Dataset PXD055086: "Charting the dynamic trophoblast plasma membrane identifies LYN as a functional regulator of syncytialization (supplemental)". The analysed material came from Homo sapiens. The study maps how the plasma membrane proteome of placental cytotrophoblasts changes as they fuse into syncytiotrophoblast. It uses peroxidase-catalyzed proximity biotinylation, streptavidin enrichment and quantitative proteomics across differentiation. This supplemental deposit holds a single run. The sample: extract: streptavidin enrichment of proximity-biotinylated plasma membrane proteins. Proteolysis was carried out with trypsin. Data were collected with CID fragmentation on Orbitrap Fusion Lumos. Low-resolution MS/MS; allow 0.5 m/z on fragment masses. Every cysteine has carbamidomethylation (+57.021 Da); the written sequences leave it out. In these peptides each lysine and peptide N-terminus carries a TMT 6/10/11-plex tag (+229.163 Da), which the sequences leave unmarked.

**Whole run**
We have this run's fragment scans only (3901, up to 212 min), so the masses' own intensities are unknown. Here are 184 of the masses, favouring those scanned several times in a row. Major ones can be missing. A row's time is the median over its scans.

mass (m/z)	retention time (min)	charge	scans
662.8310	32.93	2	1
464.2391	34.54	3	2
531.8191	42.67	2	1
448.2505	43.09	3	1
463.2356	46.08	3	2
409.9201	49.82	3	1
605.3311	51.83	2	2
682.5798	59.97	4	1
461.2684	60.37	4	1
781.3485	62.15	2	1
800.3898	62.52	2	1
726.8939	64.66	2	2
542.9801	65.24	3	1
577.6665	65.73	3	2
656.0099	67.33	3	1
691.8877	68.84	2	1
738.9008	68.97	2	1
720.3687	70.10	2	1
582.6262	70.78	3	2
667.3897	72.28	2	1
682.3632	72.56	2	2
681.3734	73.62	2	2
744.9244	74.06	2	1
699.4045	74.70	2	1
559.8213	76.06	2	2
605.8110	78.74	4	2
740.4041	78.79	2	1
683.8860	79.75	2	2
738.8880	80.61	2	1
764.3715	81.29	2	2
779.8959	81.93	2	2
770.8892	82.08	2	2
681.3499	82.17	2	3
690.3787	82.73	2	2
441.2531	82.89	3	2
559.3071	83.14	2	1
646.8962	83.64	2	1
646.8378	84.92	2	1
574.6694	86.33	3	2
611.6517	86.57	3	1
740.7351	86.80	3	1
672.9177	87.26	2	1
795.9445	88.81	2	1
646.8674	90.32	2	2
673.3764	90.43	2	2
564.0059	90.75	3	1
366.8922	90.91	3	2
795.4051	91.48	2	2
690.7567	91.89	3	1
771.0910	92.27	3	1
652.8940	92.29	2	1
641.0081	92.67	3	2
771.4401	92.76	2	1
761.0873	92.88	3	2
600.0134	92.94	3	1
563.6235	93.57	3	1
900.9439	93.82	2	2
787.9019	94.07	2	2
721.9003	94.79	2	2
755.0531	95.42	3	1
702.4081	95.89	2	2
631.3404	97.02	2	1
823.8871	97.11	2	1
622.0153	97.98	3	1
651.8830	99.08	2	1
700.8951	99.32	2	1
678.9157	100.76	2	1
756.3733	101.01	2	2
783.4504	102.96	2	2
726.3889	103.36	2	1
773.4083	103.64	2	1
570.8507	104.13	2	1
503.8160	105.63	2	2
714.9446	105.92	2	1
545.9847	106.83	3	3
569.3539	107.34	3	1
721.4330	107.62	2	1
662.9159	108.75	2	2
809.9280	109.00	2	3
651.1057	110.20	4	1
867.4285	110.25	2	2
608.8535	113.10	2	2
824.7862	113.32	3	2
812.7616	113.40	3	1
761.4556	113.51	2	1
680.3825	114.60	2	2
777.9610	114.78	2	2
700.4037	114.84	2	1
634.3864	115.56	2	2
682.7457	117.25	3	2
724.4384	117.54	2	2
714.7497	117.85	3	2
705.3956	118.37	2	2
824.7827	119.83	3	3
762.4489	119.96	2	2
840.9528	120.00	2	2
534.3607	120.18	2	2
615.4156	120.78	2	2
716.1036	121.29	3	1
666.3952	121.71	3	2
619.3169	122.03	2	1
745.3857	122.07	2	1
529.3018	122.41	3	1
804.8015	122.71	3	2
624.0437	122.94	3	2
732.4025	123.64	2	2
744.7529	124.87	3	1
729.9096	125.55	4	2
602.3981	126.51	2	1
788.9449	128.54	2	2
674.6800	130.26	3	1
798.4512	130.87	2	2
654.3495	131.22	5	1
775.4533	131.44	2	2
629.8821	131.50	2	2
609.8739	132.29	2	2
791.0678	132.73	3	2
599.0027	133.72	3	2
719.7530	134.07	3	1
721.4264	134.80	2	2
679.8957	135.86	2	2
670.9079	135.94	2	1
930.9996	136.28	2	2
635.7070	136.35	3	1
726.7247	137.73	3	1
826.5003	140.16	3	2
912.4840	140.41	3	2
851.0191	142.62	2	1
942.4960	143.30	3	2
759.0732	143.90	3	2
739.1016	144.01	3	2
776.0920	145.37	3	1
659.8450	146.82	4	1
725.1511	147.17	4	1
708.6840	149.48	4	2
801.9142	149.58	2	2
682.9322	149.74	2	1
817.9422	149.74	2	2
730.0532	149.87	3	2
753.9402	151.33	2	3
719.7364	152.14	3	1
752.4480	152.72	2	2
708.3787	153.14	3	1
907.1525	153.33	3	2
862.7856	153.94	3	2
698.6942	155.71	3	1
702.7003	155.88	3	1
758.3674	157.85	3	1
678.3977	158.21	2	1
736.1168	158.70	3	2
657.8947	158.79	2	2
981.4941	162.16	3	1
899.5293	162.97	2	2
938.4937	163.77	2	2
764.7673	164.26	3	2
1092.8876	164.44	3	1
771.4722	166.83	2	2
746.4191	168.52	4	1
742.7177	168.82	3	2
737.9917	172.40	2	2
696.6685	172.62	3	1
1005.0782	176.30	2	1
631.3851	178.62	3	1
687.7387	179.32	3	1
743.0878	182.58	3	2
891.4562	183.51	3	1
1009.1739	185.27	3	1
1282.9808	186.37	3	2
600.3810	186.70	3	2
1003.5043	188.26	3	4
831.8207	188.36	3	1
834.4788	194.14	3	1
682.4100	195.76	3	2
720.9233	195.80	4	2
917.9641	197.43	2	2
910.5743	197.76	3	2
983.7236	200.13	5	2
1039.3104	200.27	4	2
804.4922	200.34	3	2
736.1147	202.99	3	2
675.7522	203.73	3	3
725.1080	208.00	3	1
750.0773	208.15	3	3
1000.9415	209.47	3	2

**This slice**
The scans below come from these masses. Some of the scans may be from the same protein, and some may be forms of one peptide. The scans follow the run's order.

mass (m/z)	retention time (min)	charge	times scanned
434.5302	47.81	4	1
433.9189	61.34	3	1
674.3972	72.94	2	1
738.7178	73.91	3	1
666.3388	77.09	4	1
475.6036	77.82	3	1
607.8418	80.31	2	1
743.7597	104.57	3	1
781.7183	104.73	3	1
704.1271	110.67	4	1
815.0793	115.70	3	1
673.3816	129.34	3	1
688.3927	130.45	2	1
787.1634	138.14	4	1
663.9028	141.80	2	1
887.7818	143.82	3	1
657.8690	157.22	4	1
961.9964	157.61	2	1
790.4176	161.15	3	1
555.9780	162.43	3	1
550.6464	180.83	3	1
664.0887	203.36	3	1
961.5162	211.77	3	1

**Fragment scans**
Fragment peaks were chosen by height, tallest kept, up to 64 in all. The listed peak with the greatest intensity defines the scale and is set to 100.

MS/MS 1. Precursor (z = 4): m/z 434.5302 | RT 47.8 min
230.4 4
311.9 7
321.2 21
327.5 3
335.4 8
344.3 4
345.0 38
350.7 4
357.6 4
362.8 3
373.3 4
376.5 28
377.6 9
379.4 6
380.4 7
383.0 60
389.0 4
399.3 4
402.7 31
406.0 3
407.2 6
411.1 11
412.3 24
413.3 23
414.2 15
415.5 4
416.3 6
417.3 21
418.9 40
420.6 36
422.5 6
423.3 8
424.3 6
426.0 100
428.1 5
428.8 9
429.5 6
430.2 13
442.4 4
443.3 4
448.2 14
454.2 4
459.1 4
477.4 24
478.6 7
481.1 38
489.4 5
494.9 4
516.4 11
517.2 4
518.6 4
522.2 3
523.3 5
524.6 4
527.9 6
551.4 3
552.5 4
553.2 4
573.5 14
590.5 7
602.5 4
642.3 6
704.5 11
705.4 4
ID: KVHHANLTK
Estimated probability: 98%
Source protein: CXADR-like membrane protein (CLMP, Q9H6B4)
Peak assignments: 321.2 b4+++ | 345.0 b5+++ | 376.5 y1+ | 377.6 y1+ isotope | 383.0 b6+++ | 412.3 b3++ | 420.6 b7+++ | 430.2 precursor-H2O++++ | 477.4 y2+ | 478.6 y2+ isotope | 481.1 b4++ | 516.4 b5++ or y7-H2O++ | 573.5 b6++ or y3-NH3+ | 590.5 y3+ | 704.5 y4+ | 705.4 y4+ isotope

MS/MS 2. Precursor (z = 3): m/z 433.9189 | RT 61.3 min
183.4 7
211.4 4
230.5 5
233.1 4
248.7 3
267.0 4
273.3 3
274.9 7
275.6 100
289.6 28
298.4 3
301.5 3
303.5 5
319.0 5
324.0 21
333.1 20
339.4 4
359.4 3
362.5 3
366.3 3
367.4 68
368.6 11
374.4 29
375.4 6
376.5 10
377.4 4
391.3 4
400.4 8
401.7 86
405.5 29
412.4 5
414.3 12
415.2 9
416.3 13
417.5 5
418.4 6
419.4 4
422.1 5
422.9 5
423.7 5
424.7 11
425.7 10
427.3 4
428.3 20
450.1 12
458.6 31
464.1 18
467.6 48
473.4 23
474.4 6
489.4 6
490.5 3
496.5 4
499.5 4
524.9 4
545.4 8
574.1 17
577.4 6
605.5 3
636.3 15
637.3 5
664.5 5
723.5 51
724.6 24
ID: HPLSYVAQR
Estimated probability: 95%
Source protein: V-type immunoglobulin domain-containing suppressor of T-cell activation (VSIR, Q9H7M9)
Peak assignments: 289.6 b3++ | 324.0 b4-H2O++ | 333.1 b4++ | 339.4 a1+ | 367.4 b1+ | 374.4 y3+ | 375.4 y3+ isotope | 405.5 b5-H2O++ | 414.3 b5++ | 428.3 precursor-H2O+++ | 464.1 b6++ | 467.6 y8++ | 473.4 y4+ | 474.4 y4+ isotope | 577.4 b3+ | 636.3 y5+ | 637.3 y5+ isotope | 664.5 b4+ | 723.5 y6+ | 724.6 y6+ isotope

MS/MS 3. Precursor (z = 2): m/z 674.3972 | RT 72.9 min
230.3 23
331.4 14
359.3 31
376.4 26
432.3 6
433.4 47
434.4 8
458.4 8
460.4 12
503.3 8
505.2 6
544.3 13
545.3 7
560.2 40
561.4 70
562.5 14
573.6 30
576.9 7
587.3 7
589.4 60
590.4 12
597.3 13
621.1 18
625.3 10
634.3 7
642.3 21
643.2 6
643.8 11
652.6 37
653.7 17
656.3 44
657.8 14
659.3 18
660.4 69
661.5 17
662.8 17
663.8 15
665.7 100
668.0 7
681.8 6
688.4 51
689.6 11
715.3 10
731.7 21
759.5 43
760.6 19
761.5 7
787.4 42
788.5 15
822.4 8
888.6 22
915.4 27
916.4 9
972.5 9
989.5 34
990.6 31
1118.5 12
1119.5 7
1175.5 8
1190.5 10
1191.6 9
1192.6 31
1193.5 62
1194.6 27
ID: ETEVVQGK
Estimated probability: 99%
Source protein: Trophoblast glycoprotein (TPBG, Q13641)
Peak assignments: 331.4 a1+ | 359.3 b1+ | 376.4 y1+ | 432.3 a2+ | 433.4 y2+ | 434.4 y2+ isotope | 460.4 b2+ | 544.3 y3-NH3+ | 561.4 y3+ or a3+ | 589.4 b3+ | 590.4 b3+ isotope | 660.4 y4+ | 661.5 y4+ isotope | 665.7 precursor-H2O++ | 688.4 b4+ | 759.5 y5+ | 760.6 y5+ isotope | 787.4 b5+ | 788.5 b5+ isotope | 888.6 y6+ | 915.4 b6+ | 916.4 b6+ isotope | 972.5 b7+ | 989.5 y7+

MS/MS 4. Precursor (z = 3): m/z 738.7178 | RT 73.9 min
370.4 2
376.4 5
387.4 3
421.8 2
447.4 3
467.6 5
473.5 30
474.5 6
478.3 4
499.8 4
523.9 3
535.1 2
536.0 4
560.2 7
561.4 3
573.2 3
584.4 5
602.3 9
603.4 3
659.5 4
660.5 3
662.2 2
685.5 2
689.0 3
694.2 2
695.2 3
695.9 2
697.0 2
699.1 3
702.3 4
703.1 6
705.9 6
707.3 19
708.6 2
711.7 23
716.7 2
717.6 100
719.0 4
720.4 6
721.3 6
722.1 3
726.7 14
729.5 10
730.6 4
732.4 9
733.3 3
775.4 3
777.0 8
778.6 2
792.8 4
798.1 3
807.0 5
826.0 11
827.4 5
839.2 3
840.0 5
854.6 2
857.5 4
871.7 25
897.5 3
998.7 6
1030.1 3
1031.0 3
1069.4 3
ID: GPM(+15.99)NQCLVATGTHEPK
Estimated probability: 99%
Source protein: Urokinase plasminogen activator surface receptor (PLAUR, Q03405)
Peak assignments: 376.4 y1+ | 473.5 y2+ | 474.5 y2+ isotope | 602.3 y3+ | 603.4 y3+ isotope | 729.5 b12-H2O++ | 871.7 b14++ | 998.7 y7+

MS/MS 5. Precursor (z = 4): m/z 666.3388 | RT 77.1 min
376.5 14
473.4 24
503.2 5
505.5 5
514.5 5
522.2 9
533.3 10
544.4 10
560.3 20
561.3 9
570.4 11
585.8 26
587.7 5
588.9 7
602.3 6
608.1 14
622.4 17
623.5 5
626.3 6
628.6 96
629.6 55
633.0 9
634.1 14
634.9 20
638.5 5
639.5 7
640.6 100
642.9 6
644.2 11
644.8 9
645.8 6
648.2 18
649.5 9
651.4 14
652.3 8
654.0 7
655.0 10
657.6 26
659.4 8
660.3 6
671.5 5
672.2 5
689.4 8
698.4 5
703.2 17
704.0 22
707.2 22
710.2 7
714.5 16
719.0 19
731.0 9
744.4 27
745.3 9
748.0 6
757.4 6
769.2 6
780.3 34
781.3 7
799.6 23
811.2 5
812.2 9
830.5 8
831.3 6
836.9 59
ID: YEEEERPNEIREDAEAPK
Estimated probability: 99%
Source protein: CXADR-like membrane protein (CLMP, Q9H6B4)
Peak assignments: 376.5 y1+ | 473.4 y2+ | 522.2 b2+ | 533.3 b6++ or y12+++ | 544.4 y3+ | 628.6 y14+++ | 640.6 b13+++ | 651.4 b3+ | 652.3 b3+ isotope | 744.4 y5+ | 745.3 y5+ isotope | 780.3 b4+ | 781.3 b4+ isotope | 799.6 y12++

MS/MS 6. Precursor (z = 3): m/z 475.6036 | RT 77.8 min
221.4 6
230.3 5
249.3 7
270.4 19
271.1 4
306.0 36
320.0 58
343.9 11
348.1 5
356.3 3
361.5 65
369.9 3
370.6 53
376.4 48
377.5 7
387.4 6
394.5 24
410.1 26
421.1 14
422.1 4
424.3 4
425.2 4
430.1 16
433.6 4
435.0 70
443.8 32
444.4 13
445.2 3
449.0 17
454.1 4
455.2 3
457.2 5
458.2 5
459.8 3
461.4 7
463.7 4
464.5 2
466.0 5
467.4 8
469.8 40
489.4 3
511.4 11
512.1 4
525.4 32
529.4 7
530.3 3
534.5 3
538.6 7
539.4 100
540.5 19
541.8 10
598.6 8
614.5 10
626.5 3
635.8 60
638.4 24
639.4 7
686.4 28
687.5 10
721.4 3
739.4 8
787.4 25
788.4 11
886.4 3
ID: GHDVTFYK
Estimated probability: 98%
Source protein: V-type immunoglobulin domain-containing suppressor of T-cell activation (VSIR, Q9H7M9)
Peak assignments: 270.4 b3++ or y2++ | 320.0 b4++ | 343.9 y3++ | 361.5 b5-H2O++ | 370.6 b5++ | 376.4 y1+ | 377.5 y1+ isotope | 394.5 y4++ | 424.3 b2+ | 435.0 b6-H2O++ or y5-H2O++ | 443.8 b6++ or y5++ | 469.8 precursor-H2O+++ | 511.4 a3+ | 525.4 b7++ | 539.4 y2+ | 540.5 y2+ isotope | 638.4 b4+ | 639.4 b4+ isotope | 686.4 y3+ | 687.5 y3+ isotope | 739.4 b5+ | 787.4 y4+ | 788.4 y4+ isotope

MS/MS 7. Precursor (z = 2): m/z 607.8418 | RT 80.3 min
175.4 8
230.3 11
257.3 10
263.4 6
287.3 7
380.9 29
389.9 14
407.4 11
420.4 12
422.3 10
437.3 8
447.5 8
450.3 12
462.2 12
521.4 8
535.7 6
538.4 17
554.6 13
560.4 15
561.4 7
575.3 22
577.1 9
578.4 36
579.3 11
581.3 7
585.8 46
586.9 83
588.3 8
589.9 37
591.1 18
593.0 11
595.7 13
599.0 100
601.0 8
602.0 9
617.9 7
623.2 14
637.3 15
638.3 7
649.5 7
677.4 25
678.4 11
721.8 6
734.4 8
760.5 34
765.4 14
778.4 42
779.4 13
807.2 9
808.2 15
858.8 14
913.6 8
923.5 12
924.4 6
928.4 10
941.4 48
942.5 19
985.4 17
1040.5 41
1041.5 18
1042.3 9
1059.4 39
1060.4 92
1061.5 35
ID: GYQVTYVR
Estimated probability: 99%
Source protein: Receptor-type tyrosine-protein phosphatase F (PTPRF, P10586)
Peak assignments: 287.3 b1+ | 422.3 a2+ | 437.3 y3+ | 450.3 b2+ | 521.4 y4-NH3+ | 538.4 y4+ | 560.4 b3-H2O+ | 578.4 b3+ | 579.3 b3+ isotope | 599.0 precursor-H2O++ | 637.3 y5+ | 638.3 y5+ isotope | 649.5 a4+ | 677.4 b4+ | 678.4 b4+ isotope | 760.5 b5-H2O+ | 765.4 y6+ | 778.4 b5+ | 779.4 b5+ isotope | 913.6 a6+ | 923.5 b6-H2O+ | 928.4 y7+ | 941.4 b6+ | 942.5 b6+ isotope | 1040.5 b7+ | 1041.5 b7+ isotope

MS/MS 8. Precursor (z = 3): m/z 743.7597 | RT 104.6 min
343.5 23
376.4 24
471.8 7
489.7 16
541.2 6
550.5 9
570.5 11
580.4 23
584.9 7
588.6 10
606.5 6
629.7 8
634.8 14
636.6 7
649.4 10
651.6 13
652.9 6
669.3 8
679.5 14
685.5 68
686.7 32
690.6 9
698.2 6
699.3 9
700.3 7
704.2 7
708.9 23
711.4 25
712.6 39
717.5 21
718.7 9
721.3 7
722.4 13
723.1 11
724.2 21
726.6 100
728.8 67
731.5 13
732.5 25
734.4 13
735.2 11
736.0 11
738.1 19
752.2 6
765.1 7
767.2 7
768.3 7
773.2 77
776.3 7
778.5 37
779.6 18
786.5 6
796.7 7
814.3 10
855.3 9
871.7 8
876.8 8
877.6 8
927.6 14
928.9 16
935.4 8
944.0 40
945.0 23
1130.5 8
ID: LPPAAVPSHSDNEPVIK
Estimated probability: 99%
Source protein: Protocadherin Fat 2 (FAT2, Q9NYQ8)
Peak assignments: 343.5 b1+ or y4++ | 376.4 y1+ | 550.5 b9++ | 570.5 y3-H2O+ | 588.6 y3+ | 634.8 y9++ | 651.6 b11++ or a5+ | 679.5 b5+ | 685.5 y4+ | 708.9 b12++ | 726.6 y11++ | 738.1 precursor-H2O+++ | 767.2 y12-H2O++ | 773.2 b13++ | 776.3 y12++ | 778.5 b6+ | 779.6 b6+ isotope | 796.7 y5-H2O+ | 927.6 b16++ | 928.9 y6+ | 944.0 y16++

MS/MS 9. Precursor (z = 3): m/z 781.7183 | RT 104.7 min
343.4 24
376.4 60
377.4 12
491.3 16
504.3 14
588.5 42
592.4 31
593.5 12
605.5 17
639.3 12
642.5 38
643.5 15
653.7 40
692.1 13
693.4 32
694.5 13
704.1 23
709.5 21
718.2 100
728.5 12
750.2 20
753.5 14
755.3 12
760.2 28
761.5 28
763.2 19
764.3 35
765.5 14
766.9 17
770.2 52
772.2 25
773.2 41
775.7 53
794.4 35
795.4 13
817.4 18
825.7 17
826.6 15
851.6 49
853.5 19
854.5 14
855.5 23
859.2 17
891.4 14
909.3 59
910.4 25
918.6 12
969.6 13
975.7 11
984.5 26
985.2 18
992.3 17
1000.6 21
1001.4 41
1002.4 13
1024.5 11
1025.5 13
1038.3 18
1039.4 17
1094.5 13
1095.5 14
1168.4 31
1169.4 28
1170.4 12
ID: IPSDTFYDHEDTTTDK
Estimated probability: 99%
Source protein: Dystroglycan 1 (DAG1, Q14118)
Peak assignments: 343.4 b1+ | 376.4 y1+ | 377.4 y1+ isotope | 491.3 y2+ | 588.5 y8++ | 592.4 y3+ | 593.5 y3+ isotope | 642.5 b4+ | 643.5 b4+ isotope | 653.7 b9++ | 693.4 y4+ | 694.5 y4+ isotope | 718.2 b10++ | 775.7 b11++ | 794.4 y5+ | 795.4 y5+ isotope | 851.6 y12++ | 909.3 y13++ or y6+ | 975.7 b15-H2O++ | 984.5 b15++ | 1001.4 y15++

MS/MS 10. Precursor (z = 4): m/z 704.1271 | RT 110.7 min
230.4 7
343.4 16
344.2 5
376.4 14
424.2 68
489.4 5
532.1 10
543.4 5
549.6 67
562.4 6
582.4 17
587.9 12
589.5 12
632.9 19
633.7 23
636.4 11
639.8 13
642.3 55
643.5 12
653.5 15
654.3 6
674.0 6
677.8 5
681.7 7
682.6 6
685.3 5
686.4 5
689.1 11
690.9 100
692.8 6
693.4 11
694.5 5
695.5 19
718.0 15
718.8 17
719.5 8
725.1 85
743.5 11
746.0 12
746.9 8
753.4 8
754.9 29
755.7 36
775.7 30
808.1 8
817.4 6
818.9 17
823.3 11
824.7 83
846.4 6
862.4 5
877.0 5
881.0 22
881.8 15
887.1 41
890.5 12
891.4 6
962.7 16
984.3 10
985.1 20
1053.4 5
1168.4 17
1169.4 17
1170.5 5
Relative to scan 9, this peptide measures about 470.35 Da heavier. Recurring here: scan 9's b1+, b4+, b9++, b10++, b15++ and y1+. Moved by the same mass, divided by the ion's charge: that scan's y8++ to 823.3 (y10++ here).
ID: IPSDTFYDHEDTTTDKLK
Estimated probability: 99%
Source protein: Dystroglycan 1 (DAG1, Q14118)
Peak assignments: 343.4 b1+ | 376.4 y1+ | 424.2 y3++ | 489.4 y2+ | 532.1 y5++ | 549.6 y10+++ | 582.4 y6++ | 587.9 y11+++ | 632.9 y7++ | 642.3 b4+ | 643.5 b4+ isotope | 653.5 b9++ | 690.9 y8++ or y13+++ | 718.0 b10++ | 743.5 b5+ | 746.0 y9-H2O++ | 754.9 y9++ | 775.7 b11++ or b16+++ | 823.3 y10++ | 824.7 y17+++ | 846.4 y3+ | 862.4 a6+ | 881.0 y11++ | 890.5 b6+ | 891.4 b6+ isotope | 962.7 y12++ | 984.3 b15++ | 1053.4 b7+ | 1168.4 b8+

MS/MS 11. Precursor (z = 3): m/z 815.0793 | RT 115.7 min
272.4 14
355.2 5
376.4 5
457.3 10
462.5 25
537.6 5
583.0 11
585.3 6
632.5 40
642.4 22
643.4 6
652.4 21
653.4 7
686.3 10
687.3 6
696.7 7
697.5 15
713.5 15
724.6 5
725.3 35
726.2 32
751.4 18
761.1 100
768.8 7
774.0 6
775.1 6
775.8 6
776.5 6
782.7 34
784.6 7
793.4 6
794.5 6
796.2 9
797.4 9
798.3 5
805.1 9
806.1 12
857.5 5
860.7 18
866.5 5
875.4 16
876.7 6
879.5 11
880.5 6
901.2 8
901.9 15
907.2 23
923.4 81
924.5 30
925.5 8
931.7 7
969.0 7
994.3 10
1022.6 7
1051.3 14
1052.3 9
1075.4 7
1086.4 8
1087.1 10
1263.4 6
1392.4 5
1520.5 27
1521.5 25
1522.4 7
ID: AGPSYAVCEVEGAPLAGQGQPR
Estimated probability: 99%
Source protein: Protocadherin Fat 2 (FAT2, Q9NYQ8)
Peak assignments: 272.4 y2+ | 457.3 y4+ | 462.5 y9++ | 585.3 y5+ | 632.5 b10++ | 642.4 y6+ | 643.4 y6+ isotope | 713.5 y7+ | 725.3 b12++ | 761.1 b13++ | 875.4 b7+ | 901.9 b16++ | 923.4 y9+ | 924.5 y9+ isotope | 994.3 b18++ or y10+ | 1022.6 b19++ | 1263.4 b10+ | 1520.5 b13+ | 1521.5 b13+ isotope

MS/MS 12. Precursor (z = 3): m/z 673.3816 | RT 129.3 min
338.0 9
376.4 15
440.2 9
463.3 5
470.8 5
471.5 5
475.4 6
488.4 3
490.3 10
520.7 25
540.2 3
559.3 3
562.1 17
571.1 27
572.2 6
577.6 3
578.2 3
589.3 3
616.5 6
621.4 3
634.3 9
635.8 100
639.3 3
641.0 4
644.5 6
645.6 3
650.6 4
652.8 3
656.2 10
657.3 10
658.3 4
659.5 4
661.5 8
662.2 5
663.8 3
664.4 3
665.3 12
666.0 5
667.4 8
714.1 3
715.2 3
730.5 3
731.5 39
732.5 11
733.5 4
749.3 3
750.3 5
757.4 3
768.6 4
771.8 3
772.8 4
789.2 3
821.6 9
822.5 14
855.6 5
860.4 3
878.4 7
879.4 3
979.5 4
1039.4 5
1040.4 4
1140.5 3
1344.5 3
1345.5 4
ID: ASVPNELVTFGPNSK
Estimated probability: 99%
Source protein: Protocadherin Fat 2 (FAT2, Q9NYQ8)
Peak assignments: 338.0 y4++ | 376.4 y1+ | 440.2 y6++ | 463.3 y2+ | 470.8 b7++ | 490.3 y7++ | 520.7 b8++ | 559.3 y3-H2O+ | 562.1 b9-H2O++ | 571.1 b9++ | 635.8 b10-H2O++ | 644.5 b10++ | 731.5 y5+ | 732.5 y5+ isotope | 878.4 y6+ | 879.4 y6+ isotope | 979.5 y7+

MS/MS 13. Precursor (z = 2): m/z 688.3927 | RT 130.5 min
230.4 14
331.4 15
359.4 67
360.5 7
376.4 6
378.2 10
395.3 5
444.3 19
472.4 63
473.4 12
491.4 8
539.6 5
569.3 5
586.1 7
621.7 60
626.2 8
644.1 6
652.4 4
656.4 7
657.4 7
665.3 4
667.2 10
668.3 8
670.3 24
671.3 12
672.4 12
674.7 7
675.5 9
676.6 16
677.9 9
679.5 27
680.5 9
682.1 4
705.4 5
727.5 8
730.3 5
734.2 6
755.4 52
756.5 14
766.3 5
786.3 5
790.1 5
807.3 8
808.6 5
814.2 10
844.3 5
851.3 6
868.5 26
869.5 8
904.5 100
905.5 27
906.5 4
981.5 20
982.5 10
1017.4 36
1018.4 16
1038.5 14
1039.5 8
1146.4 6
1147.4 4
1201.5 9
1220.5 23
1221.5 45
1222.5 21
ID: ELPGELLGYR
Estimated probability: 99%
Source protein: Receptor-type tyrosine-protein phosphatase F (PTPRF, P10586)
Peak assignments: 331.4 a1+ | 359.4 b1+ | 360.5 b1+ isotope | 378.2 y3-NH3+ | 444.3 a2+ | 472.4 b2+ | 473.4 b2+ isotope | 569.3 b3+ | 621.7 y5+ | 626.2 b4+ | 679.5 precursor-H2O++ | 755.4 b5+ | 756.5 b5+ isotope | 807.3 y7+ | 868.5 b6+ | 869.5 b6+ isotope | 904.5 y8+ | 905.5 y8+ isotope | 981.5 b7+ | 982.5 b7+ isotope | 1017.4 y9+ | 1018.4 y9+ isotope | 1038.5 b8+ | 1039.5 b8+ isotope | 1201.5 b9+

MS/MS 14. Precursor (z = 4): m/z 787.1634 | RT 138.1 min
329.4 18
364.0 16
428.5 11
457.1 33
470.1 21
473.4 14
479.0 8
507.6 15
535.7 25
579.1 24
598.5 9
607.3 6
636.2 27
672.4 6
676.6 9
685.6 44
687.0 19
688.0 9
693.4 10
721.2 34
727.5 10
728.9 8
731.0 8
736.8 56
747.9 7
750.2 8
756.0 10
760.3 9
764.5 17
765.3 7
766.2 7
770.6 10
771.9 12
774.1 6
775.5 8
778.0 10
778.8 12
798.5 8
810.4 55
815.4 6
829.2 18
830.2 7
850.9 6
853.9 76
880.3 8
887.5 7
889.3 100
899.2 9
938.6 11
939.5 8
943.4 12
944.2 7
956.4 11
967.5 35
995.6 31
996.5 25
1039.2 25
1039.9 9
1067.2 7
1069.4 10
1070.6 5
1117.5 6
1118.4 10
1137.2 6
ID: VPEDQTGLSGGVASFVCQATGEPKPR
Estimated probability: 99%
Source protein: Receptor-type tyrosine-protein phosphatase F (PTPRF, P10586)
Peak assignments: 364.0 y4++ | 428.5 y5++ | 457.1 y6++ | 685.6 b12++ | 721.2 b13++ | 731.0 y19+++ | 736.8 y11++ | 764.5 b14++ | 798.5 b5+ | 810.4 y12++ | 853.9 y13++ | 887.5 b16++ | 889.3 y14++ | 938.6 y15++ or b7-H2O+ | 956.4 b7+ | 967.5 b17++ or y16++ | 995.6 y17++ | 1039.2 y18++ | 1067.2 b19++ | 1069.4 b8+ | 1117.5 b20++ | 1137.2 b21-H2O++

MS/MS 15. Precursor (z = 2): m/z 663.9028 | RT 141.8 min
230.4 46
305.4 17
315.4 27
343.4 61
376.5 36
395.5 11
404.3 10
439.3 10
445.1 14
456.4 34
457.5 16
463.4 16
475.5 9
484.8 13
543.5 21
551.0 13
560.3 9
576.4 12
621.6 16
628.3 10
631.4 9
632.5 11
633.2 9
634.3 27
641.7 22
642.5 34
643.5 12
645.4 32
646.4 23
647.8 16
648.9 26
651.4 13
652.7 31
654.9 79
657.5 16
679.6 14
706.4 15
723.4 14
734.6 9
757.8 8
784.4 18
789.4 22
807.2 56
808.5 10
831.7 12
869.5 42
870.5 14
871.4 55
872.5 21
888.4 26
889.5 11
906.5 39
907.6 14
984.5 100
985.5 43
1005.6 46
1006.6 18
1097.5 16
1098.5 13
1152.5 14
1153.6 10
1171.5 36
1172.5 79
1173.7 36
ID: IISYTVVFR
Estimated probability: 99%
Source protein: Receptor-type tyrosine-protein phosphatase F (PTPRF, P10586)
Peak assignments: 343.4 b1+ | 456.4 b2+ | 543.5 b3+ | 654.9 precursor-H2O++ | 706.4 b4+ | 784.4 y6+ | 789.4 b5-H2O+ | 871.4 y7+ | 872.5 y7+ isotope | 906.5 b6+ | 907.6 b6+ isotope | 984.5 y8+ | 985.5 y8+ isotope | 1005.6 b7+ | 1006.6 b7+ isotope | 1152.5 b8+ | 1153.6 b8+ isotope

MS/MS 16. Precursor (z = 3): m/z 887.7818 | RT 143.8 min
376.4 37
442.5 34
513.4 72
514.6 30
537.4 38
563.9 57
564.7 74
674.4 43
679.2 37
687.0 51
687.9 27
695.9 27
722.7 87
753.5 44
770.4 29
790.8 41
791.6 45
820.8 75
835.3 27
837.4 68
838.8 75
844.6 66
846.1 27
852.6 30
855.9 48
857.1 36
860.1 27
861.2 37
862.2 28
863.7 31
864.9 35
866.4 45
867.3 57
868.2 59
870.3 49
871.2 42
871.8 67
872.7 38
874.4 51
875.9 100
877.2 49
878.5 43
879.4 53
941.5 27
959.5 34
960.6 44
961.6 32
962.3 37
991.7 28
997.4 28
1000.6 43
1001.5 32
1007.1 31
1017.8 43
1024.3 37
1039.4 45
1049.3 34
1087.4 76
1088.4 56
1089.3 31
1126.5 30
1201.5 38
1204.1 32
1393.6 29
ID: LVAPCLNEYTAISYYHSQFR
Estimated probability: 99%
Source protein: Protocadherin Fat 2 (FAT2, Q9NYQ8)
Peak assignments: 513.4 b3+ | 514.6 b3+ isotope | 537.4 y4+ | 674.4 y5+ | 687.0 y11++ | 695.9 b10++ | 770.4 b5+ | 837.4 y6+ | 997.4 b7+ | 1000.6 y7+ | 1001.5 y7+ isotope | 1087.4 y8+ | 1088.4 y8+ isotope

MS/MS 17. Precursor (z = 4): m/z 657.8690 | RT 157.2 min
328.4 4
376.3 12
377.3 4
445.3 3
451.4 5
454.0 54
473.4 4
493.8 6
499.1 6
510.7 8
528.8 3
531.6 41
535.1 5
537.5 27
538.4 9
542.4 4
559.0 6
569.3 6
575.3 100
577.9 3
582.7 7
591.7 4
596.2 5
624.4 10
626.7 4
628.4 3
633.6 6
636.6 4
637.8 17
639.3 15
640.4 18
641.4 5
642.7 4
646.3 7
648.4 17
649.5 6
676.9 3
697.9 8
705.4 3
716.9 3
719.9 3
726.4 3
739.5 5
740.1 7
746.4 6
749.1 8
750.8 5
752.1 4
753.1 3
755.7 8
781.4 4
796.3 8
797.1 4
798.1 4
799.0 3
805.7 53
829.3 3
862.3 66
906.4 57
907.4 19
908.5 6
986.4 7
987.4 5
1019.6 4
ID: HNTDAGLLTTVGSLLPGITYSLR
Estimated probability: 90%
Source protein: Receptor-type tyrosine-protein phosphatase F (PTPRF, P10586)
Peak assignments: 454.0 y8++ | 510.7 y9++ | 639.3 y5+ | 676.9 b11++ | 749.1 b13++ | 805.7 b14++ | 862.3 b15++ | 906.4 y8+ | 907.4 y8+ isotope | 1019.6 y9+

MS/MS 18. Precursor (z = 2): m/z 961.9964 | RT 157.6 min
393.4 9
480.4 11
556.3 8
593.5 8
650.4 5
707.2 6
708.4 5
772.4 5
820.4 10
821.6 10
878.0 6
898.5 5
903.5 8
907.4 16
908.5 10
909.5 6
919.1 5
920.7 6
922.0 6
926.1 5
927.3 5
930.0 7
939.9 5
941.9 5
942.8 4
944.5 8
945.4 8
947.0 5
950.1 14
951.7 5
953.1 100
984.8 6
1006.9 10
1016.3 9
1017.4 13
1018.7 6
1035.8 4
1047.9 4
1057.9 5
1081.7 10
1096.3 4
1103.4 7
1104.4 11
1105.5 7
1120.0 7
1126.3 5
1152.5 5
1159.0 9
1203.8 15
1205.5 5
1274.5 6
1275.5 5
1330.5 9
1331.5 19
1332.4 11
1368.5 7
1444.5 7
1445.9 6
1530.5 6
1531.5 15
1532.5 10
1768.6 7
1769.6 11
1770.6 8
ID: YSIGGLSPFSEYAFR
Estimated probability: 99%
Source protein: Receptor-type tyrosine-protein phosphatase F (PTPRF, P10586)
Peak assignments: 393.4 y3+ or b1+ | 480.4 b2+ | 556.3 y4+ | 593.5 b3+ | 650.4 b4+ | 707.2 b5+ | 772.4 y6+ | 820.4 b6+ | 907.4 b7+ | 908.5 b7+ isotope | 953.1 precursor-H2O++ | 1016.3 y8+ | 1103.4 y9+ | 1330.5 y12+

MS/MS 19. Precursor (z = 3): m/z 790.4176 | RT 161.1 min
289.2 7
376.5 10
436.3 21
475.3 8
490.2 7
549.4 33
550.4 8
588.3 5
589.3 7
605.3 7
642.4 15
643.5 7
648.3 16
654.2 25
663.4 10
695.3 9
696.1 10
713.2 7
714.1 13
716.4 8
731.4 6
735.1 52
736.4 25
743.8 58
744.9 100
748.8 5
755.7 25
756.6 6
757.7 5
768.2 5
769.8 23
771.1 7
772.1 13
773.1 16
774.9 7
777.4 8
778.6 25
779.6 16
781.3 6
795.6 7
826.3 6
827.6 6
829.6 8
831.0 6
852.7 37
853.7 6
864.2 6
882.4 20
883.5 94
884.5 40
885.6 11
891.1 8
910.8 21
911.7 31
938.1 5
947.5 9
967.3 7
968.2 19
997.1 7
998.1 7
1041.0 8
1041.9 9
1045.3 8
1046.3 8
ID: LIADLQPNTEYSFVLM(+15.99)NR
Estimated probability: 99%
Source protein: Receptor-type tyrosine-protein phosphatase F (PTPRF, P10586)
Peak assignments: 289.2 y2+ | 436.3 y3+ | 549.4 y4+ | 550.4 y4+ isotope | 642.4 b4+ | 643.5 b4+ isotope | 648.3 y5+ | 654.2 b10-H2O++ | 695.3 y11++ | 743.8 y12++ | 744.9 b11++ | 755.7 b5+ | 756.6 b5+ isotope | 795.6 y6+ | 852.7 b13-H2O++ | 882.4 y7+ | 883.5 b6+ | 884.5 b6+ isotope | 910.8 b14++ | 1045.3 y8+

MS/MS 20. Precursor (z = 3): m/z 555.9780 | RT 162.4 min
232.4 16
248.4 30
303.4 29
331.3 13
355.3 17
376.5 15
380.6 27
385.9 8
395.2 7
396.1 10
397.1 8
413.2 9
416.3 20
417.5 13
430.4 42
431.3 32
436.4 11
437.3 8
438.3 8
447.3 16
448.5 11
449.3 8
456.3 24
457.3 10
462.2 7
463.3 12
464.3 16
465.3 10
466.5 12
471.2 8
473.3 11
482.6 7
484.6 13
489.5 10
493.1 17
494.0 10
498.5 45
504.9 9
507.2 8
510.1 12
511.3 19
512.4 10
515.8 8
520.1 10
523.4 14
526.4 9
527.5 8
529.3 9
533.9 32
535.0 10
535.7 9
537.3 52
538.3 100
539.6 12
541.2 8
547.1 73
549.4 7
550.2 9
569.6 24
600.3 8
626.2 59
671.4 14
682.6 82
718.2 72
ID: SFEGM(+15.99)VVAALLAGR
Estimated probability: 90%
Source protein: Trophoblast glycoprotein (TPBG, Q13641)
Peak assignments: 303.4 y3+ | 385.9 y8++ | 416.3 y4+ | 436.4 a2+ | 464.3 b2+ | 498.5 b7++ | 529.3 y5+ | 533.9 b8++ | 537.3 y11++ | 550.2 precursor-H2O+++ | 569.6 b9++ | 600.3 y6+ | 626.2 b10++ | 671.4 y7+ | 682.6 b11++ | 718.2 b12++

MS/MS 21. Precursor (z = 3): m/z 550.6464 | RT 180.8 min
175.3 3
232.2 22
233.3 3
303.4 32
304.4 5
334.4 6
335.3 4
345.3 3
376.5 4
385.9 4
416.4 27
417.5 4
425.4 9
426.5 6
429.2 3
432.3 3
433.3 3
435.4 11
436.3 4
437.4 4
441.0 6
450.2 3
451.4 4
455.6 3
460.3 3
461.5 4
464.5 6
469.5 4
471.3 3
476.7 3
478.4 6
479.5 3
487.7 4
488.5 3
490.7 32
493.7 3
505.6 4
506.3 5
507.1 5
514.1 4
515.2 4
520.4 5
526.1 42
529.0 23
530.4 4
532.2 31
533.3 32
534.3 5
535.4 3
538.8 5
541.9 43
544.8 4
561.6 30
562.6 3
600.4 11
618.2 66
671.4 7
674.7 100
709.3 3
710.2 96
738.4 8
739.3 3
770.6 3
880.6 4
Compared with scan 20, this peptide measures about 15.99 Da lighter. Recurring here: that scan's b2+, y3+, y4+, y6+, y7+ and y8++. Shifted by that mass, divided by the ion's charge: scan 20's b7++ to 490.7, b8++ to 526.1, b9++ to 561.6, b10++ to 618.2, b11++ to 674.7.
ID: SFEGMVVAALLAGR
Estimated probability: 99%
Source protein: Trophoblast glycoprotein (TPBG, Q13641)
Peak assignments: 175.3 y1+ | 232.2 y2+ | 303.4 y3+ | 385.9 y8++ | 416.4 y4+ | 417.5 y4+ isotope | 435.4 y9++ | 464.5 b2+ | 490.7 b7++ | 526.1 b8++ | 561.6 b9++ | 600.4 y6+ | 618.2 b10++ | 671.4 y7+ | 674.7 b11++ | 710.2 b12++ | 770.6 y8+ | 880.6 b6+

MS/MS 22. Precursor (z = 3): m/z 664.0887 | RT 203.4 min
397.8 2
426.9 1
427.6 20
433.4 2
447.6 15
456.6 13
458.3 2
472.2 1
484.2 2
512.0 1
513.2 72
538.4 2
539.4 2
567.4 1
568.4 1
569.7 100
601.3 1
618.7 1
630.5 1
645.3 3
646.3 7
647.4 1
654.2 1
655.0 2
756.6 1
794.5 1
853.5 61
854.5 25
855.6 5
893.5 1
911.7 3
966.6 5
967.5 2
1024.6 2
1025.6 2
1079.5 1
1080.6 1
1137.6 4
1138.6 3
ID: GVLVLTVLLPPEELLR
Estimated probability: 90%
Source protein: Neurogenic locus notch homolog protein 3 (NOTCH3, Q9UM47)
Peak assignments: 427.6 y7++ | 447.6 b7-H2O++ | 456.6 b7++ | 513.2 b8++ | 569.7 b9++ | 853.5 y7+ | 854.5 y7+ isotope | 911.7 b7+ | 966.6 y8+ | 967.5 y8+ isotope | 1024.6 b8+ | 1025.6 b8+ isotope | 1137.6 b9+ | 1138.6 b9+ isotope

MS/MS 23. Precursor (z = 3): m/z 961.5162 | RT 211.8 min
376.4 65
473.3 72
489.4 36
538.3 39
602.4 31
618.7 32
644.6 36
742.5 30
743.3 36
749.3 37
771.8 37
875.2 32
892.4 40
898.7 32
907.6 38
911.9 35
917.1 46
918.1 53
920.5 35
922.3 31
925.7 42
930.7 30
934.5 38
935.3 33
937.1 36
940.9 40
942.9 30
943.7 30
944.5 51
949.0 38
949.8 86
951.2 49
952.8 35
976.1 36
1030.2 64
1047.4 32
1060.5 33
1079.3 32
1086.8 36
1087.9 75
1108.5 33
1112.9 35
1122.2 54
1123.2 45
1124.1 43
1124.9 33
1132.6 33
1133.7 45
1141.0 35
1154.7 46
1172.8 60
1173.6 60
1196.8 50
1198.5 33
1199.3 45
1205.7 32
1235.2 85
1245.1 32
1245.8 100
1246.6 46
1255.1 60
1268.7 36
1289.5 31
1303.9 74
ID: GTETCGLIQVTLLDTVELATYTVR
Estimated probability: 60%
Source protein: Receptor-type tyrosine-protein phosphatase F (PTPRF, P10586), if the peptide is right
Peak assignments: 489.4 a3+ | 538.3 y4+ | 911.9 y16++

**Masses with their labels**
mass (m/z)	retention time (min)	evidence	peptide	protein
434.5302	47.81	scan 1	KVHHANLTK	CLMP
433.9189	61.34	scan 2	HPLSYVAQR	VSIR
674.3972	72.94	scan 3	ETEVVQGK	TPBG
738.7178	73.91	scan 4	GPM(+15.99)NQCLVATGTHEPK	PLAUR
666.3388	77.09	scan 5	YEEEERPNEIREDAEAPK	CLMP
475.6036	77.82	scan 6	GHDVTFYK	VSIR
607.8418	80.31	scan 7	GYQVTYVR	PTPRF
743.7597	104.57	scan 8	LPPAAVPSHSDNEPVIK	FAT2
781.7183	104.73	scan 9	IPSDTFYDHEDTTTDK	DAG1
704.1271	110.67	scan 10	IPSDTFYDHEDTTTDKLK	DAG1
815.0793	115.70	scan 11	AGPSYAVCEVEGAPLAGQGQPR	FAT2
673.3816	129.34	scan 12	ASVPNELVTFGPNSK	FAT2
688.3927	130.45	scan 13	ELPGELLGYR	PTPRF
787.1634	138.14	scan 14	VPEDQTGLSGGVASFVCQATGEPKPR	PTPRF
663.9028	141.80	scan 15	IISYTVVFR	PTPRF
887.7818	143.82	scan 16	LVAPCLNEYTAISYYHSQFR	FAT2
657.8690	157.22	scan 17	HNTDAGLLTTVGSLLPGITYSLR	PTPRF
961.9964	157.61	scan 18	YSIGGLSPFSEYAFR	PTPRF
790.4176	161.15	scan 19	LIADLQPNTEYSFVLM(+15.99)NR	PTPRF
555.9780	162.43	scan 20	SFEGM(+15.99)VVAALLAGR	TPBG
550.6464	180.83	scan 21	SFEGMVVAALLAGR	TPBG
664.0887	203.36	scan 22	GVLVLTVLLPPEELLR	NOTCH3
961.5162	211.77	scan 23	GTETCGLIQVTLLDTVELATYTVR (uncertain)	PTPRF, if the peptide is right

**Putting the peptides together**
- Scans 1 and 5: 2 peptides of CXADR-like membrane protein (CLMP, Q9H6B4). These scans cover residues 264-281 and 347-355 of its 373 residues.
- Scans 2 and 6: 2 peptides of V-type immunoglobulin domain-containing suppressor of T-cell activation (VSIR, Q9H7M9). These scans cover residues 63-70 and 261-269 of its 311 residues.
- Scans 3, 20 and 21: 2 peptides of Trophoblast glycoprotein (TPBG, Q13641). These scans cover residues 194-207 and 311-318 of its 420 residues.
- Scans 7, 13, 14, 15, 17, 18 and 19: 7 peptides of Receptor-type tyrosine-protein phosphatase F (PTPRF, P10586). These scans cover residues 38-63, 374-388, 465-487, 743-750, 845-854, 948-956 and 1063-1080 of its 1907 residues. Scan 23 may belong here too.
- Scans 8, 11, 12 and 16: 4 peptides of Protocadherin Fat 2 (FAT2, Q9NYQ8). These scans cover residues 4122-4136, 4148-4164, 4263-4282 and 4305-4326 of its 4349 residues.
- Scans 9 and 10: 2 peptides of Dystroglycan 1 (DAG1, Q14118). These scans cover residues 518-535 of its 895 residues.